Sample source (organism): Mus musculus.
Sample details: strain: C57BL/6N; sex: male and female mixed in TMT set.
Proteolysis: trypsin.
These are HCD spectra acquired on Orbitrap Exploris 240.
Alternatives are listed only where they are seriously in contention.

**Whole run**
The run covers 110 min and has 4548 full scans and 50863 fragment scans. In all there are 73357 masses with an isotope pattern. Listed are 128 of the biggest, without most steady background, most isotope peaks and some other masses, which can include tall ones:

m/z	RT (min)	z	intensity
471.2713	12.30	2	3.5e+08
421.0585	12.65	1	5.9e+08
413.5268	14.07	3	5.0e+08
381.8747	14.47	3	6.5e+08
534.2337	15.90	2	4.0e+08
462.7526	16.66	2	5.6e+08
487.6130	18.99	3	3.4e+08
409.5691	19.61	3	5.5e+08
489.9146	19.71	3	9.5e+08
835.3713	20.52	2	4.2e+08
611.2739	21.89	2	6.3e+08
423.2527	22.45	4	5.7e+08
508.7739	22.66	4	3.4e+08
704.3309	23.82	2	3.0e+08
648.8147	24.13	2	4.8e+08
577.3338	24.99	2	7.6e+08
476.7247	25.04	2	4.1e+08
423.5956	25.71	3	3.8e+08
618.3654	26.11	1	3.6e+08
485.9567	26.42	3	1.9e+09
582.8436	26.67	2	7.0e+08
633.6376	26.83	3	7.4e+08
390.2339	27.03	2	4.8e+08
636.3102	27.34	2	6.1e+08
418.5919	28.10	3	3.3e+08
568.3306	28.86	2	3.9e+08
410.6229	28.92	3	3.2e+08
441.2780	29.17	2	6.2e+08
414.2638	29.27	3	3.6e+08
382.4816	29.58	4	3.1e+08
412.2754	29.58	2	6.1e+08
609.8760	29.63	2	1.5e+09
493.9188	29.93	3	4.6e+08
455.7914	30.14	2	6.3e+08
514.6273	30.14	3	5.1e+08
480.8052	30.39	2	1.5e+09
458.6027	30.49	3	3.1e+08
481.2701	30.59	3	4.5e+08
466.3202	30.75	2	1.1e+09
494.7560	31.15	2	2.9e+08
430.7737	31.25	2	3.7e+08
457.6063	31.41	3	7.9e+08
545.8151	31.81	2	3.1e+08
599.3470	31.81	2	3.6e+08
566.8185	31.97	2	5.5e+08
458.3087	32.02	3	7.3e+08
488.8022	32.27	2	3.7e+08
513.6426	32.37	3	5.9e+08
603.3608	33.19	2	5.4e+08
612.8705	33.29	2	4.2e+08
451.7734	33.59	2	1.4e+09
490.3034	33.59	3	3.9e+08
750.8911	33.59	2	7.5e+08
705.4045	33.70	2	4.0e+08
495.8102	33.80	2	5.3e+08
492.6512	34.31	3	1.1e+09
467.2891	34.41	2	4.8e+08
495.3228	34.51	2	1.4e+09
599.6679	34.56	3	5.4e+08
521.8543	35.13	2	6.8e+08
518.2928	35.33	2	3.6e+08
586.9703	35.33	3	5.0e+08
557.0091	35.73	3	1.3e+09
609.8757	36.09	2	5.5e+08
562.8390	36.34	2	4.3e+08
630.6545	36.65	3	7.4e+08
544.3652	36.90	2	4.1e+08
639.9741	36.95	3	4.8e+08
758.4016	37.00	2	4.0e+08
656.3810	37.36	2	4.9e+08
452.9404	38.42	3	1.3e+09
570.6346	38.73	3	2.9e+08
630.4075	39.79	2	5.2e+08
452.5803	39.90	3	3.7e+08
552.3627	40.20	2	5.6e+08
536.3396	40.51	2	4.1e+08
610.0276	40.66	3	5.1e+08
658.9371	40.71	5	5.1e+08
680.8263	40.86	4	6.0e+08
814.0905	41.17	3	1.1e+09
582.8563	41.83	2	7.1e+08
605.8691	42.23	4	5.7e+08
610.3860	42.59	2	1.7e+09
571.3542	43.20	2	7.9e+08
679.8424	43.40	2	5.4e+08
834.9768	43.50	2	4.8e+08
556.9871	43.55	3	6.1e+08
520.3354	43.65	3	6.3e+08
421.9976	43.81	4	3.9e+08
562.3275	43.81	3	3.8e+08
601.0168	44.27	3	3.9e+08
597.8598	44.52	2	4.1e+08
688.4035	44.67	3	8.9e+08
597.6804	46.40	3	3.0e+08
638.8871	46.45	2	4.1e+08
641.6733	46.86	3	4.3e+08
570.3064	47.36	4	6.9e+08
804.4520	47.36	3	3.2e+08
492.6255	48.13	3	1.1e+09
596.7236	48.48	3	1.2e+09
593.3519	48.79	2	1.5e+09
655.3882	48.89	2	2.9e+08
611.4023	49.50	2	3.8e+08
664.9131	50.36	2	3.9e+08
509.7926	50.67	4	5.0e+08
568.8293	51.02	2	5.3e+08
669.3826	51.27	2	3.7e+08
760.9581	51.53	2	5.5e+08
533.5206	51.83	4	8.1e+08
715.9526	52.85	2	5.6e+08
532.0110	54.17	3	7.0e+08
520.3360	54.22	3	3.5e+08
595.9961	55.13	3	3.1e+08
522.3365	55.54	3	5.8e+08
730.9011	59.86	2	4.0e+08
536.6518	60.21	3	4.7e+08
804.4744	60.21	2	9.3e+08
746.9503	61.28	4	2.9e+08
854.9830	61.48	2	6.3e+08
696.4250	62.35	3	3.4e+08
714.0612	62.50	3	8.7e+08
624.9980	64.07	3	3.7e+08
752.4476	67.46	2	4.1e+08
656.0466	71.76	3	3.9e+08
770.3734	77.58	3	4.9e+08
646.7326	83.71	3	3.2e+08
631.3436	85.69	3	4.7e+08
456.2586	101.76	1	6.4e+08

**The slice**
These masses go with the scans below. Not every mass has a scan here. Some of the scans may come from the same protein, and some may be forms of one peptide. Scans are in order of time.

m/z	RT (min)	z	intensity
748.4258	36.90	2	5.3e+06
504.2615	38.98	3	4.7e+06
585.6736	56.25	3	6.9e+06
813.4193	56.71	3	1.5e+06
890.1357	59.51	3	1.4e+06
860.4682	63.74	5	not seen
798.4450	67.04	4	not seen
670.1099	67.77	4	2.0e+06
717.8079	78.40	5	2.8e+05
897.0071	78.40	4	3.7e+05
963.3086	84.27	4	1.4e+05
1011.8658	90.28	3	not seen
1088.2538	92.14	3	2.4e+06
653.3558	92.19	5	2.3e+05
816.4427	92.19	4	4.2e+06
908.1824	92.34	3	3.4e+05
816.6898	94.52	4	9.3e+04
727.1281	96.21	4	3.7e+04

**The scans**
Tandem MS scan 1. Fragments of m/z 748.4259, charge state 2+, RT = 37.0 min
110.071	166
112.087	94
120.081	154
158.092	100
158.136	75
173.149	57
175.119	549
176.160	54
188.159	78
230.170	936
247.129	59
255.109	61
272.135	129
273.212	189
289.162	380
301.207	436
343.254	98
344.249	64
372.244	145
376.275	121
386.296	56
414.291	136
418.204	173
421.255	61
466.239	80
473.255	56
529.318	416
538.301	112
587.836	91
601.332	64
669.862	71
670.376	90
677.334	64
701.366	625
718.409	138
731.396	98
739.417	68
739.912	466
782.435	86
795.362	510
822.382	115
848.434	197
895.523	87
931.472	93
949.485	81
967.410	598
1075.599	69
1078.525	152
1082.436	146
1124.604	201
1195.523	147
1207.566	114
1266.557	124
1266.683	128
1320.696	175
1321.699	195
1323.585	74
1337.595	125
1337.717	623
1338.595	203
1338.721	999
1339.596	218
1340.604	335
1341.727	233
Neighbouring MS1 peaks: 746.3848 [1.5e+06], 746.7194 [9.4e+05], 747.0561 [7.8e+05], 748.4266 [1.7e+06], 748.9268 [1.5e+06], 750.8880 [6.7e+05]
Interpretation: [TMT6plex]-AAPGQQLPESLR
Chance of being right: 90%
Assigned peaks: 112.087 immonium R-NH3, 158.092 y1-NH3, 175.119 y1, 230.170 intact tag, 273.212 a1, 301.207 b1, 344.249 a2, 372.244 b2, 601.332 y5, 739.417 precursor-H2O 2+, 739.912 precursor-NH3 2+, 782.435 b6, 895.523 b7, 1124.604 y10

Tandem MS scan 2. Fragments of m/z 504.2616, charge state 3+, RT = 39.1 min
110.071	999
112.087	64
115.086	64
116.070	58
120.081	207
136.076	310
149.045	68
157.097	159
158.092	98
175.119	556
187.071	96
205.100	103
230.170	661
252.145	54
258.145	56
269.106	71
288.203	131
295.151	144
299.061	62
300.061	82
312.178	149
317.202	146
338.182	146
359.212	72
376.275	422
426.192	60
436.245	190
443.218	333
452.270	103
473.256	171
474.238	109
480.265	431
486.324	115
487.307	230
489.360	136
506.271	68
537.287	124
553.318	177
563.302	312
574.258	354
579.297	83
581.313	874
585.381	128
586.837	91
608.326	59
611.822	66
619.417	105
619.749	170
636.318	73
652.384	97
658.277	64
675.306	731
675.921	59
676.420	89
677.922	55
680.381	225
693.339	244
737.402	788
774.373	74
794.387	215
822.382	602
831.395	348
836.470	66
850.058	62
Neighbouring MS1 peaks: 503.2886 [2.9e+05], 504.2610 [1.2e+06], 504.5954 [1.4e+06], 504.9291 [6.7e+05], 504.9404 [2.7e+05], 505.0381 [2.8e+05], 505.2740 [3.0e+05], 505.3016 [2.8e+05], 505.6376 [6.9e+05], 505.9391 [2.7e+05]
Interpretation: [TMT6plex]-SYTVGVTMMHR
Chance of being right: 99%
Assigned peaks: 110.071 immonium H, 112.087 immonium R-NH3, 136.076 immonium Y, 157.097 int VG, 158.092 y1-NH3, 175.119 y1, 230.170 intact tag, 258.145 int TVG, 269.106 int MH, 295.151 y2-NH3, 312.178 y2, 317.202 b1, 426.192 y3-NH3, 443.218 y3, 452.270 a2, 480.265 b2, 553.318 a3, 563.302 b3-H2O, 574.258 y4, 581.313 b3, 652.384 a4, 658.277 y5-NH3, 675.306 y5, 680.381 b4, 737.402 b5, 774.373 y6, 831.395 y7, 836.470 b6

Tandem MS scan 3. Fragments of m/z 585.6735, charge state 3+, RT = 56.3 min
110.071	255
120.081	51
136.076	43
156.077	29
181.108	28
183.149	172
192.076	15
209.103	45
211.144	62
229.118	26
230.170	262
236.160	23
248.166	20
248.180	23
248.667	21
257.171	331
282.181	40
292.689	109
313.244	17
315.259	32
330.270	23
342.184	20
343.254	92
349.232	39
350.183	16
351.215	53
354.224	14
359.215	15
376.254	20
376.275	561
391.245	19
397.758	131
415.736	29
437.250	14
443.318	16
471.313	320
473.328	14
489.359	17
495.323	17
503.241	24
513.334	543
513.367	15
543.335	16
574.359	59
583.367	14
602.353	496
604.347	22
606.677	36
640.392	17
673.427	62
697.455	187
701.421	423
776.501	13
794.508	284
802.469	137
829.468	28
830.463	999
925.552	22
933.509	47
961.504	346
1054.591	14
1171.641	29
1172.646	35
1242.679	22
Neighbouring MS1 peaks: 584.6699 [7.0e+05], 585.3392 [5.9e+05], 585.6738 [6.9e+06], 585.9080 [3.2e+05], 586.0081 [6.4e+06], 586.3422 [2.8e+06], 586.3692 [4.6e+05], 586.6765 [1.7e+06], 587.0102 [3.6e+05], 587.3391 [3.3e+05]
Interpretation: [TMT6plex]-LQMVEMPLAHK[TMT6plex]
Chance of being right: 99%
Assigned peaks: 110.071 immonium H, 181.108 int AH-CO, 183.149 int PL-CO, 209.103 int AH, 211.144 int PL, 229.118 int VE, 230.170 intact tag, 257.171 y2 2+, 282.181 int PLA, 292.689 y3 2+, 315.259 a1, 342.184 int MPL, 343.254 b1, 349.232 y4 2+, 376.275 y1, 397.758 y5 2+, 443.318 a2, 471.313 b2, 495.323 y2-H2O, 513.334 y2, 574.359 a3, 602.353 b3, 673.427 a4, 697.455 y4, 701.421 b4, 794.508 y5, 802.469 a5, 830.463 b5, 925.552 y6, 933.509 a6, 961.504 b6, 1054.591 y7, 1171.641 b8, 1172.646 b8 isotope, 1242.679 b9

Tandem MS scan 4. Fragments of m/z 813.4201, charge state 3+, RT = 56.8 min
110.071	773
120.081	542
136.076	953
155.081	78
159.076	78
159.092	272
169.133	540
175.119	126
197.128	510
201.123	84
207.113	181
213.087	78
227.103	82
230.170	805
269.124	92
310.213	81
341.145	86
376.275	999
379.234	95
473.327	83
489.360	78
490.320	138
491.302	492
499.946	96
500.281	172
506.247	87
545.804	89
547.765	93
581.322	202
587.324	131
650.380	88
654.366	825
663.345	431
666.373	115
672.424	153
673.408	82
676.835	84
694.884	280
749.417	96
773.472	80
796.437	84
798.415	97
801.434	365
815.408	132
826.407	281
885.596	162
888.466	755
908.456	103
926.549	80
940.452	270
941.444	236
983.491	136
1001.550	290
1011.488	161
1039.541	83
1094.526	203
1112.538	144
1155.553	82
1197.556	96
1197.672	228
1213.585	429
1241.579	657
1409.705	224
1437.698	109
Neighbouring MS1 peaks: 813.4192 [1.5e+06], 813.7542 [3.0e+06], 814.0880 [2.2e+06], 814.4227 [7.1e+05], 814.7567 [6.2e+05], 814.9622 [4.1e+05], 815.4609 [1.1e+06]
Interpretation: RLETYYNATEPVISFYDK[TMT6plex]
Chance of being right: 99%
Assigned peaks: 120.081 immonium F, 136.076 immonium Y, 169.133 int PV-CO, 197.128 int PV, 201.123 int IS, 227.103 int EP, 230.170 intact tag, 310.213 int PVI, 376.275 y1, 491.302 y2, 500.281 b4, 506.247 b8 2+, 547.765 b9-H2O 2+, 654.366 y3, 663.345 b5, 798.415 y12-NH3 2+, 801.434 y4, 826.407 b6, 888.466 y5, 940.452 b7, 983.491 a8, 1001.550 y6, 1011.488 b8, 1094.526 b9-H2O, 1112.538 b9, 1197.672 y8, 1213.585 a10, 1241.579 b10, 1409.705 a12, 1437.698 b12

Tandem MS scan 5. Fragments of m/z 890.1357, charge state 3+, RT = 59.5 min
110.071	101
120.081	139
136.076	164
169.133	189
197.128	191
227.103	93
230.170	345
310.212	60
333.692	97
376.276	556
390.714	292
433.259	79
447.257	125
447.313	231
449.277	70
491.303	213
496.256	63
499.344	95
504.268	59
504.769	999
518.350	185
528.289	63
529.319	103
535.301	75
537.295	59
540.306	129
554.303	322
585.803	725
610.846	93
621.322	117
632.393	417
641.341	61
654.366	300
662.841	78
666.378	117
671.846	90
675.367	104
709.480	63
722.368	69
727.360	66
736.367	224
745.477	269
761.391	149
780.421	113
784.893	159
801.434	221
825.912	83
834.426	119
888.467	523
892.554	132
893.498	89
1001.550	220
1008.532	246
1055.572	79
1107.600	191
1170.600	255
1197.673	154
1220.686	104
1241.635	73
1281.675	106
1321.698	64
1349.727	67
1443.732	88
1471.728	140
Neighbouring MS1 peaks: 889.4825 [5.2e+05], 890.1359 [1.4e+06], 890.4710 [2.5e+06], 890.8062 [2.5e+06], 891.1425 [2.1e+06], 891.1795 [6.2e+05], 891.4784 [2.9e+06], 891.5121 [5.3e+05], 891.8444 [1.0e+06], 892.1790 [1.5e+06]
Compared with scan 4, this peptide measures about 230.15 Da heavier. Recurring here: scan 4's y1, y2, y3, y4, y5, y6 and y8. Moved by the same mass, divided by the ion's charge: scan 4's b7 to 1170.600, b8 to 1241.635, b8 2+ to 621.322, b10 to 1471.728.
Interpretation: [TMT6plex]-RLETYYN[Deamidated]ATEPVISFYDK[TMT6plex]
Chance of being right: 98%
Assigned peaks: 120.081 immonium F, 136.076 immonium Y, 169.133 int PV-CO, 197.128 int PV, 227.103 int EP, 230.170 intact tag, 310.212 int PVI, 376.276 y1, 447.257 int VISF, 491.303 y2, 528.289 b6 2+, 585.803 b7 2+, 621.322 b8 2+, 654.366 y3, 662.841 b9-H2O 2+, 671.846 b9 2+, 727.360 b10-H2O 2+, 736.367 b10 2+, 784.893 b11 2+, 801.434 y4, 825.912 b12-NH3 2+, 834.426 b12 2+, 888.467 y5, 1001.550 y6, 1055.572 b6, 1170.600 b7, 1197.673 y8, 1241.635 b8, 1443.732 a10, 1471.728 b10

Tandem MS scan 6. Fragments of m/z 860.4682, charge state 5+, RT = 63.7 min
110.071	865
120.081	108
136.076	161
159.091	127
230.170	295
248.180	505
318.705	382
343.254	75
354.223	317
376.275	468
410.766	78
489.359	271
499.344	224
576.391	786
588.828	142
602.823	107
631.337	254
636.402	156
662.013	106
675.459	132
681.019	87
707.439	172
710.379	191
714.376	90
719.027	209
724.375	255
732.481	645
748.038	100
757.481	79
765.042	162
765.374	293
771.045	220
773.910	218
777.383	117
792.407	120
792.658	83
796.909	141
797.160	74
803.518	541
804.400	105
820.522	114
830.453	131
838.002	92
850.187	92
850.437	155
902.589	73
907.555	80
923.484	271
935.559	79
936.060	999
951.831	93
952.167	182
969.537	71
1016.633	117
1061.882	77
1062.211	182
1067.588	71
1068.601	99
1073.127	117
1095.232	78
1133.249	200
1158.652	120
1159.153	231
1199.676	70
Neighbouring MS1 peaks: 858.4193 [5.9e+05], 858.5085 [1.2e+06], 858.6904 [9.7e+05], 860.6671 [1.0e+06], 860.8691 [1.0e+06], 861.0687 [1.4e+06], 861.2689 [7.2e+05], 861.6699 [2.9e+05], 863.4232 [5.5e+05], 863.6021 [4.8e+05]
Interpretation: no peptide assigned

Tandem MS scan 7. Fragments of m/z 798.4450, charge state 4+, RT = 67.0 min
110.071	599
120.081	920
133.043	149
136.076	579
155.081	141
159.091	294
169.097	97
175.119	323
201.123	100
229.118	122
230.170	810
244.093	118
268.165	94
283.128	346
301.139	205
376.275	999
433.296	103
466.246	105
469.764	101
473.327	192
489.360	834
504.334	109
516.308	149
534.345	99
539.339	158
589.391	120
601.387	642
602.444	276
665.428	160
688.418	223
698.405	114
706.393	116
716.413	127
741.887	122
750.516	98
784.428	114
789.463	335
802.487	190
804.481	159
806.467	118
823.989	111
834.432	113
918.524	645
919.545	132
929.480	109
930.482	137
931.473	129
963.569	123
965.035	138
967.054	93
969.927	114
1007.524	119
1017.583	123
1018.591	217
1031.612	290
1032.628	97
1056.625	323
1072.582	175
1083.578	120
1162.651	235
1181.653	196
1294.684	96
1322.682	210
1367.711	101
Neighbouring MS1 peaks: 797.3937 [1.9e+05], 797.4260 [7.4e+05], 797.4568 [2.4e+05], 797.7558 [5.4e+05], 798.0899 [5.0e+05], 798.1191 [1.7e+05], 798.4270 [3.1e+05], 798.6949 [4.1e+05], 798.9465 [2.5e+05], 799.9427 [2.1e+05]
Interpretation: [TMT6plex]-SALQSINEWASQTTDGK[TMT6plex]LPEVTK[TMT6plex]
Chance of being right: 90%
Assigned peaks: 159.091 immonium W, 230.170 intact tag, 376.275 y1, 473.327 a3, 665.428 y8 2+, 688.418 a5, 698.405 b5-H2O, 716.413 b5, 802.487 y5, 823.989 y11 2+, 967.054 y14 2+, 1072.582 b8

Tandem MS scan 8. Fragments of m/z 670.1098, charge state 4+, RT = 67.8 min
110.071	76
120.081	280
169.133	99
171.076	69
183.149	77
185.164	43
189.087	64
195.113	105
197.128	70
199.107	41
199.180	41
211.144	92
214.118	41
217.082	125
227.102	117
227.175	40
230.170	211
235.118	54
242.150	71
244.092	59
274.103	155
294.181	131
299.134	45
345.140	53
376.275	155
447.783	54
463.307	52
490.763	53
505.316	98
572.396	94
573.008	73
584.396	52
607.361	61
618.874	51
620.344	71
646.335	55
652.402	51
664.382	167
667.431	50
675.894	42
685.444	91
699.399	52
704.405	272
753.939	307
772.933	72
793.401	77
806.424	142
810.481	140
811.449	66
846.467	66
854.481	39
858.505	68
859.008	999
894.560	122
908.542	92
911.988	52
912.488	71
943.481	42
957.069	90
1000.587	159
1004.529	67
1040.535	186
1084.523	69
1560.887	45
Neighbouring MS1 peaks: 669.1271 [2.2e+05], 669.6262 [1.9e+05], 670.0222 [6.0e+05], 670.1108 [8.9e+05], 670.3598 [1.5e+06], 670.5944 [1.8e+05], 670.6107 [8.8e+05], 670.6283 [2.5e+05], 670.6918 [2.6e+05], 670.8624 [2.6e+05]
Interpretation: TDGALLVNAMFFK[TMT6plex]PHWDEK[TMT6plex]
Chance of being right: 99%
Assigned peaks: 110.071 immonium H, 120.081 immonium F, 189.087 a2, 217.082 b2, 230.170 intact tag, 242.150 int GAL, 244.092 int DGA, 274.103 b3, 345.140 b4, 376.275 y1, 505.316 y2, 620.344 y3, 652.402 int FFK[TMT6plex], 699.399 y7 2+, 772.933 y8 2+, 806.424 y4, 846.467 y9 2+, 911.988 y10 2+, 912.488 y10 2+ isotope, 943.481 y5, 1004.529 y12 2+, 1040.535 y6

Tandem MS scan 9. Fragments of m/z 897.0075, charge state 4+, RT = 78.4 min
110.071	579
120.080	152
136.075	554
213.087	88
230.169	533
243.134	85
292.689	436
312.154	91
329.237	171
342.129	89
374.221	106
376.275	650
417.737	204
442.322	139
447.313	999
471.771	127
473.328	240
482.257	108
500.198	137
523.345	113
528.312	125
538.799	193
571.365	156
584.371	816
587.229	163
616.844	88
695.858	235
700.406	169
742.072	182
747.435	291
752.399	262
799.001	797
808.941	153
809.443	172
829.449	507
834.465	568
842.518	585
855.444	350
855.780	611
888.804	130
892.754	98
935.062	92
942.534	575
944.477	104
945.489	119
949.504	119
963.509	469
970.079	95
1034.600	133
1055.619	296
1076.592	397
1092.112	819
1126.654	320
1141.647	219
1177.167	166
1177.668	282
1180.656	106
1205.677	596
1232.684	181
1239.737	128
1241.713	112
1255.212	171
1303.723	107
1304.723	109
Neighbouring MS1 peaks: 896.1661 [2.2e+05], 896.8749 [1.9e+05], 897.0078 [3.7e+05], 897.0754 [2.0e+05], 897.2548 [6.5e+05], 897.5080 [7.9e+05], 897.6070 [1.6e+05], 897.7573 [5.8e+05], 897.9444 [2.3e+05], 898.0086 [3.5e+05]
Interpretation: [TMT6plex]-VLEEELLALK[TMT6plex]SPSAEDVAGVLESYHAK[TMT6plex]
Chance of being right: 99%
Assigned peaks: 110.071 immonium H, 136.075 immonium Y, 230.169 intact tag, 243.134 int LE, 292.689 y3 2+, 329.237 b1, 374.221 y4 2+, 376.275 y1, 417.737 y5 2+, 442.322 b2, 447.313 y2, 482.257 y6 2+, 500.198 int PSAED, 538.799 y7 2+, 571.365 b3, 584.371 y3, 616.844 y9 2+, 700.406 b4, 747.435 y4, 799.001 b10 2+, 829.449 b5, 834.465 y5, 842.518 b11 2+, 892.754 precursor-NH3 4+, 942.534 b6, 963.509 y6, 970.079 b14 2+, 1034.600 b15 2+, 1055.619 b7, 1076.592 y7, 1092.112 b16 2+, 1126.654 b8, 1141.647 b17 2+, 1177.167 b18 2+, 1177.668 b18 2+ isotope, 1205.677 b19 2+, 1232.684 y9, 1239.737 b9, 1255.212 b20 2+, 1303.723 y10, 1304.723 y10 isotope

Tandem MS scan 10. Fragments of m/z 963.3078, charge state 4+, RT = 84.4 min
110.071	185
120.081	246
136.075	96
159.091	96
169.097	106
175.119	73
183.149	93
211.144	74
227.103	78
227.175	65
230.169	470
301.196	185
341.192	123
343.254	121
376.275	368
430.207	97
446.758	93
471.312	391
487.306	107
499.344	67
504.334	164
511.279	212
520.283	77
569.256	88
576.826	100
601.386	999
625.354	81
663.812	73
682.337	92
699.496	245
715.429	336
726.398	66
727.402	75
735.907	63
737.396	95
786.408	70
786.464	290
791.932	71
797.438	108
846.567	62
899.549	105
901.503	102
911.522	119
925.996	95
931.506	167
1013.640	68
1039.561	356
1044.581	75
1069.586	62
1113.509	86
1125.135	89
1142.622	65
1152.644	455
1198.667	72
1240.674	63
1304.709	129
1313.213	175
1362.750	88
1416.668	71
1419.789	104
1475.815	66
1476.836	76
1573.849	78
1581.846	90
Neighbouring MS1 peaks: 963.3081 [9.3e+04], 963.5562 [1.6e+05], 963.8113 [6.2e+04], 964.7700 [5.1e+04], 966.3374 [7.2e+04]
Interpretation: [TMT6plex]-LQPPSGTELPAFNPIVHPSAITQVLLLANPQK[TMT6plex] picked at isotope +1
Chance of being right: 90%
Assigned peaks: 110.071 immonium H, 120.081 immonium F, 169.097 int PA, 183.149 int LP-CO, 211.144 int LP, 227.175 int LL, 230.169 intact tag, 301.196 y3 2+, 343.254 b1, 376.275 y1, 430.207 int PAFN, 471.312 b2, 487.306 y2-NH3, 504.334 y2, 569.256 int PPSGTE, 601.386 y3, 715.429 y4, 786.464 y5, 899.549 y6, 1039.561 b8, 1152.644 b9, 1198.667 b21 2+, 1240.674 b22-NH3 2+, 1304.709 b23-NH3 2+, 1313.213 b23 2+, 1362.750 b24 2+, 1581.846 b13

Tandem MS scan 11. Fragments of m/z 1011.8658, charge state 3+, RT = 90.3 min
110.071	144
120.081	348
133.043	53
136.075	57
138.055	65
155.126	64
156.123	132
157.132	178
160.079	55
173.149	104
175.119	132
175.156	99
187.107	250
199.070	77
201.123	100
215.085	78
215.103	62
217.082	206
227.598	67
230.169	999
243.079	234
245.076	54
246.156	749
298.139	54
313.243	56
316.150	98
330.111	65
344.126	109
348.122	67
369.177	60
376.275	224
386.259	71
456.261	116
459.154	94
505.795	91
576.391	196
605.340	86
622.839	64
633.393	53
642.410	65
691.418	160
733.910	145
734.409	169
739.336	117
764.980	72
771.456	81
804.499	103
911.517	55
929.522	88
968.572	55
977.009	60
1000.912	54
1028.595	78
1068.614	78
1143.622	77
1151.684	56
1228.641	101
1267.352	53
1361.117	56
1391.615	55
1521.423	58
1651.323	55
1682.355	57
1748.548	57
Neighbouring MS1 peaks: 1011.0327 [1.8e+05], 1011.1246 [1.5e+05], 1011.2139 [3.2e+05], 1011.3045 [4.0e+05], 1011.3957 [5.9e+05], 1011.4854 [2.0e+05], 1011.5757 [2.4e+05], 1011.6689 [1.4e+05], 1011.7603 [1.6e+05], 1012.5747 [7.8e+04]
Interpretation: K[TMT6plex]VNAEGTVDTVFSEVC[Carbamidomethyl]TYLDSLK[TMT6plex]
Chance of being right: 90%
Not ruled out: [TMT6plex]-KVNAEGTVDTVFSEVC[Carbamidomethyl]TYLDSLK[TMT6plex] 10%
Assigned peaks (best match): 120.081 immonium F, 133.043 immonium C(cam), 136.075 immonium Y, 230.169 intact tag, 298.139 int TVD-H2O, 316.150 int TVD, 376.275 y1, 456.261 b7-H2O 2+, 505.795 b8-H2O 2+, 576.391 y3, 622.839 b10 2+, 642.410 b4, 691.418 y4, 771.456 b5, 804.499 y5, 911.517 b7-H2O, 929.522 b7, 1028.595 b8, 1068.614 y7, 1143.622 b9, 1228.641 y8

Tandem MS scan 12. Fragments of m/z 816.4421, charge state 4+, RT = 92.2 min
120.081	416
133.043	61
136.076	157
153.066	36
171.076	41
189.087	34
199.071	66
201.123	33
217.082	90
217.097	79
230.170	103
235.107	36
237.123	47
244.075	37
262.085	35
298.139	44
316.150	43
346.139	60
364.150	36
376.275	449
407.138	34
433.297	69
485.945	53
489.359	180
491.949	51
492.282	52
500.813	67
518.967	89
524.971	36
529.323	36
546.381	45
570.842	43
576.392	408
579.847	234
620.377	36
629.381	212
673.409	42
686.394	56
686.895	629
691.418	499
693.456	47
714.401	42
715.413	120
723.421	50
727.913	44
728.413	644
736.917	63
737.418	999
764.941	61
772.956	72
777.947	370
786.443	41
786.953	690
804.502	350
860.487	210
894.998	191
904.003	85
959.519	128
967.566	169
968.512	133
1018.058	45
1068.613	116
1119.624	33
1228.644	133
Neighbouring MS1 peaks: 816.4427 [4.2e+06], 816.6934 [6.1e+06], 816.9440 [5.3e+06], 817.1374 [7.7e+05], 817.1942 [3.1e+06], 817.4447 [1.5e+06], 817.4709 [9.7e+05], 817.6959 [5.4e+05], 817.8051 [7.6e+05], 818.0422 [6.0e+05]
Compared with scan 11, this peptide measures about 229.16 Da heavier. Recurring here: scan 11's y1, y3, y4, y5, y7 and y8. Moved by the same mass, divided by the ion's charge: that scan's b10 2+ to 737.418.
Interpretation: [TMT6plex]-K[TMT6plex]VNAEGTVDTVFSEVC[Carbamidomethyl]TYLDSLK[TMT6plex]
Chance of being right: 99%
Assigned peaks: 120.081 immonium F, 133.043 immonium C(cam), 136.076 immonium Y, 189.087 int DT-CO, 199.071 int DT-H2O, 201.123 int TV, 217.082 int DT, 217.097 int FS-H2O, 230.170 intact tag, 235.107 int FS, 244.075 int C[Carbamidomethyl]T-H2O, 262.085 int C[Carbamidomethyl]T, 298.139 int TVD-H2O, 316.150 int TVD, 346.139 int FSE-H2O, 364.150 int FSE, 376.275 y1, 489.359 y2, 500.813 b5 2+, 529.323 b6 2+, 570.842 b7-H2O 2+, 576.392 y3, 579.847 b7 2+, 620.377 b8-H2O 2+, 629.381 b8 2+, 673.409 y4-H2O, 686.895 b9 2+, 691.418 y4, 728.413 b10-H2O 2+, 737.418 b10 2+, 777.947 b11-H2O 2+, 786.953 b11 2+, 804.502 y5, 860.487 b12 2+, 894.998 b13-H2O 2+, 904.003 b13 2+, 959.519 b14-H2O 2+, 967.566 y6, 1018.058 b15 2+, 1068.613 y7, 1228.644 y8

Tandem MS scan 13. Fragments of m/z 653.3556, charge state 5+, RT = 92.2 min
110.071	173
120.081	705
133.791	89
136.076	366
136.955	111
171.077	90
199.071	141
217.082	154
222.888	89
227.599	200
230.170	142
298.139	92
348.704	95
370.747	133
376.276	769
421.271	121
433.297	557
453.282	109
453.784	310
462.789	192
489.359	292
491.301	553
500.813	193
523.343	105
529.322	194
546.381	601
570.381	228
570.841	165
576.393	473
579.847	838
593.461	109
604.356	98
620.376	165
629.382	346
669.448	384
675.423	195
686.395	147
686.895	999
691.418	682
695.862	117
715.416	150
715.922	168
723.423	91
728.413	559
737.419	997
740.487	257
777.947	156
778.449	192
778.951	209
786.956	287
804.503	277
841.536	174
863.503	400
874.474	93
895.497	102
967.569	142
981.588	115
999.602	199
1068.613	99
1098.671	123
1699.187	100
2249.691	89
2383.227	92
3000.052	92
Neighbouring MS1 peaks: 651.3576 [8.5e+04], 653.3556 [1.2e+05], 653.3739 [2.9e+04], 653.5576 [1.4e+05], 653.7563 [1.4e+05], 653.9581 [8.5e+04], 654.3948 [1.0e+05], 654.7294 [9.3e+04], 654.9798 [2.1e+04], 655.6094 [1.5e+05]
The same neutral mass as scan 12, at another charge and at about the same time. Recurring here: that scan's b11 2+, y1, y2, y3, y4, y5, y6 and y7.
Interpretation: [TMT6plex]-K[TMT6plex]VNAEGTVDTVFSEVC[Carbamidomethyl]TYLDSLK[TMT6plex]
Chance of being right: 99%
Assigned peaks: 120.081 immonium F, 136.076 immonium Y, 199.071 int DT-H2O, 217.082 int DT, 230.170 intact tag, 376.276 y1, 489.359 y2, 500.813 b5 2+, 529.322 b6 2+, 570.841 b7-H2O 2+, 576.393 y3, 579.847 b7 2+, 620.376 b8-H2O 2+, 629.382 b8 2+, 686.895 b9 2+, 691.418 y4, 728.413 b10-H2O 2+, 737.419 b10 2+, 777.947 b11-H2O 2+, 778.449 b11-H2O 2+ isotope, 778.951 b11-H2O 2+ 2nd isotope, 786.956 b11 2+, 804.503 y5, 895.497 b13-NH3 2+, 967.569 y6, 1068.613 y7

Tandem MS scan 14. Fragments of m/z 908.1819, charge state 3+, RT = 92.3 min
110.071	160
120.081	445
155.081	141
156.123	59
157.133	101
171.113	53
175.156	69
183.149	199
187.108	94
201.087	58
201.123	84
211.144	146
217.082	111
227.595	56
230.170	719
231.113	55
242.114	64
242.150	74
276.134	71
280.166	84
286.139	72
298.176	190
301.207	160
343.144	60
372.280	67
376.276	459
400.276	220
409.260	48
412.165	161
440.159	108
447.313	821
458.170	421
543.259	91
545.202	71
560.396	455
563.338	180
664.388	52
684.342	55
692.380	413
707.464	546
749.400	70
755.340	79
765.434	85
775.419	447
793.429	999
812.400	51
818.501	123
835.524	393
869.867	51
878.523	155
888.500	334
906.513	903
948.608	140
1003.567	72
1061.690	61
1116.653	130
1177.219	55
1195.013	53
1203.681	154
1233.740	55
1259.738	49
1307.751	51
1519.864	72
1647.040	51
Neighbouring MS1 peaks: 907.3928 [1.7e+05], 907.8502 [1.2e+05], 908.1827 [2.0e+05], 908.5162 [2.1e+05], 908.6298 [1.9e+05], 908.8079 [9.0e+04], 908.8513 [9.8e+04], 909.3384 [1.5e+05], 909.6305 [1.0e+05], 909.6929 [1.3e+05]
Interpretation: [TMT6plex]-AVYETIPLSPGMGDLLQFIAK[TMT6plex] picked at isotope +1
Chance of being right: 99%
Assigned peaks: 120.081 immonium F, 155.081 int PG, 183.149 int IP-CO, 201.123 int LS, 211.144 int IP, 230.170 intact tag, 242.114 int SPG, 242.150 int LQ, 276.134 int QF, 280.166 int PLS-H2O, 286.139 int GDL, 298.176 int PLS, 301.207 b1, 343.144 int PGMG, 372.280 a2, 376.276 y1, 400.276 b2, 447.313 y2, 458.170 int PGMGD, 560.396 y3, 563.338 b3, 664.388 a4, 692.380 b4, 707.464 y4, 765.434 a5, 775.419 b5-H2O, 793.429 b5, 818.501 y5-NH3, 835.524 y5, 878.523 a6, 888.500 b6-H2O, 906.513 b6, 948.608 y6, 1003.567 b7, 1061.690 y7, 1116.653 b8, 1203.681 b9, 1233.740 y9

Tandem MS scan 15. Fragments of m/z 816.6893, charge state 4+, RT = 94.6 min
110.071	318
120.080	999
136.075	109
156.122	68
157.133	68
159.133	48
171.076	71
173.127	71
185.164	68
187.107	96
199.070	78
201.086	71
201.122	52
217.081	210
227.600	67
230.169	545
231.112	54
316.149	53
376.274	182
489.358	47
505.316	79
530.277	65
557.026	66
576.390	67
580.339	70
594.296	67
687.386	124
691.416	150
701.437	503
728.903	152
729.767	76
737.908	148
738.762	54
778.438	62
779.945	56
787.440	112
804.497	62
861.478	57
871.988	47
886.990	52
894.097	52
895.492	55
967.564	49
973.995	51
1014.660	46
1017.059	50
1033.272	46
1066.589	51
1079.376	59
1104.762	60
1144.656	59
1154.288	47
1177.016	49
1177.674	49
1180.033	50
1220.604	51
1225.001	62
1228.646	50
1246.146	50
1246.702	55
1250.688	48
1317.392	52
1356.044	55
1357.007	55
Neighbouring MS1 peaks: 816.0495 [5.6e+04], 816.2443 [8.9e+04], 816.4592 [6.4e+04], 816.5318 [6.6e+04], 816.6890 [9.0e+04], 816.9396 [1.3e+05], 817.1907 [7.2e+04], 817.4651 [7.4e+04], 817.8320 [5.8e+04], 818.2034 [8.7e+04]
Against scan 13, this peptide measures about 0.99 Da heavier. Shared peaks include that scan's y1, y2, y3, y4, y5 and y6. Shifted by that mass, divided by the ion's charge: that scan's b7 2+ to 580.339, b9 2+ to 687.386, b10 2+ to 737.908, b11 2+ to 787.440.
Interpretation: [TMT6plex]-K[TMT6plex]VN[Deamidated]AEGTVDTVFSEVC[Carbamidomethyl]TYLDSLK[TMT6plex]
Chance of being right: 90%
Assigned peaks: 120.080 immonium F, 136.075 immonium Y, 230.169 intact tag, 316.149 int TVD, 376.274 y1, 489.358 y2, 576.390 y3, 580.339 b7 2+, 687.386 b9 2+, 691.416 y4, 728.903 b10-H2O 2+, 737.908 b10 2+, 778.438 b11-H2O 2+, 787.440 b11 2+, 804.497 y5, 895.492 b13-H2O 2+, 967.564 y6, 1228.646 y8

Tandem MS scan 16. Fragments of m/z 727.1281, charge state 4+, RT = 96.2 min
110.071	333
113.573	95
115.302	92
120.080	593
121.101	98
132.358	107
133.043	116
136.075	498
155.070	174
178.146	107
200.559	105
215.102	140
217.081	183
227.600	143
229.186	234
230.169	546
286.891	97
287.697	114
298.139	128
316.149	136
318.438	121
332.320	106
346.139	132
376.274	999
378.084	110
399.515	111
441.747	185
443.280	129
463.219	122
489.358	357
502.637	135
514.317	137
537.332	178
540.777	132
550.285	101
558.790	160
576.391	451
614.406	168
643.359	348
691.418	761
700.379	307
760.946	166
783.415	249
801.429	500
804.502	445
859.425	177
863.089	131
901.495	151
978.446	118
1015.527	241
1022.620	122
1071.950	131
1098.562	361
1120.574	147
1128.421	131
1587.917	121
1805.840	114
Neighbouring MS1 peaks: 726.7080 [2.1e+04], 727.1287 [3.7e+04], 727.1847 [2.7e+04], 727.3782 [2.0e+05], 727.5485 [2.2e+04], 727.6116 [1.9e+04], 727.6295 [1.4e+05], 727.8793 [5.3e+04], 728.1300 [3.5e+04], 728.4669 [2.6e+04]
Compared with scan 11, the neutral mass is about 128.09 Da lighter. Recurring here: scan 11's y1, y3, y4 and y5. Moved by the same mass: that scan's b4 to 514.317 (b3 here), b5 to 643.359 (b4 here), b7 to 801.429 (b6 here), b9 to 1015.527 (b8 here).
Interpretation: [TMT6plex]-VNAEGTVDTVFSEVC[Carbamidomethyl]TYLDSLK[TMT6plex]
Chance of being right: 99%
Assigned peaks: 120.080 immonium F, 133.043 immonium C(cam), 136.075 immonium Y, 215.102 int VD, 217.081 int DT, 230.169 intact tag, 298.139 int TVD-H2O, 316.149 int TVD, 376.274 y1, 443.280 b2, 463.219 int DTVF, 489.358 y2, 514.317 b3, 576.391 y3, 643.359 b4, 691.418 y4, 700.379 b5, 783.415 b6-H2O, 801.429 b6, 804.502 y5, 1015.527 b8, 1098.562 b9-H2O

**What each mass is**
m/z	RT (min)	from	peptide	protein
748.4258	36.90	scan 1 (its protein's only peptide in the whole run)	[TMT6plex]-AAPGQQLPESLR	Phospho1 (rests on one peptide)
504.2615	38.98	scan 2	[TMT6plex]-SYTVGVTMMHR	Serpinh1
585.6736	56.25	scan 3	[TMT6plex]-LQMVEMPLAHK[TMT6plex]	Serpinh1
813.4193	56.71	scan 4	RLETYYNATEPVISFYDK[TMT6plex]	Ak1
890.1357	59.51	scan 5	[TMT6plex]-RLETYYN[Deamidated]ATEPVISFYDK[TMT6plex]	Ak1
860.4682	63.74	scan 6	unassigned	-
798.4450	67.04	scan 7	[TMT6plex]-SALQSINEWASQTTDGK[TMT6plex]LPEVTK[TMT6plex]	Serpinh1
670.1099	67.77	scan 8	TDGALLVNAMFFK[TMT6plex]PHWDEK[TMT6plex]	Serpinh1
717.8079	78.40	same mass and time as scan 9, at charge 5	[TMT6plex]-VLEEELLALK[TMT6plex]SPSAEDVAGVLESYHAK[TMT6plex]	Hibch
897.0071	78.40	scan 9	[TMT6plex]-VLEEELLALK[TMT6plex]SPSAEDVAGVLESYHAK[TMT6plex]	Hibch
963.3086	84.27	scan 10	[TMT6plex]-LQPPSGTELPAFNPIVHPSAITQVLLLANPQK[TMT6plex] picked at isotope +1	Gga1
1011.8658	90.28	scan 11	K[TMT6plex]VNAEGTVDTVFSEVC[Carbamidomethyl]TYLDSLK[TMT6plex] (site uncertain)	Ak1
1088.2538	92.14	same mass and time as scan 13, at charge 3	[TMT6plex]-K[TMT6plex]VNAEGTVDTVFSEVC[Carbamidomethyl]TYLDSLK[TMT6plex]	Ak1
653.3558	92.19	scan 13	[TMT6plex]-K[TMT6plex]VNAEGTVDTVFSEVC[Carbamidomethyl]TYLDSLK[TMT6plex]	Ak1
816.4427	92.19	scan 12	[TMT6plex]-K[TMT6plex]VNAEGTVDTVFSEVC[Carbamidomethyl]TYLDSLK[TMT6plex]	Ak1
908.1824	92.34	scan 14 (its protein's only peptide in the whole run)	[TMT6plex]-AVYETIPLSPGMGDLLQFIAK[TMT6plex] picked at isotope +1	Phospho1 (rests on one peptide)
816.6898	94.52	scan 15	[TMT6plex]-K[TMT6plex]VN[Deamidated]AEGTVDTVFSEVC[Carbamidomethyl]TYLDSLK[TMT6plex]	Ak1
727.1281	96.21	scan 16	[TMT6plex]-VNAEGTVDTVFSEVC[Carbamidomethyl]TYLDSLK[TMT6plex]	Ak1

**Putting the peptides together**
- Scans 1 and 14: 2 peptides of Phosphoethanolamine/phosphocholine phosphatase (Phospho1, Q8R2H9). These scans cover residues 49-60 and 91-111 of its 267 residues.
- Scans 2, 3, 7 and 8: 4 peptides of Serpin H1 (Serpinh1, P19324). These scans cover residues 167-189, 194-212, 228-238 and 252-262 of its 417 residues.
- Scans 4, 5, 11, 12, 13, 15 and 16: 3 peptides of Adenylate kinase isoenzyme 1 (Ak1, Q9R0Y5). These scans cover residues 149-166 and 172-194 of its 194 residues.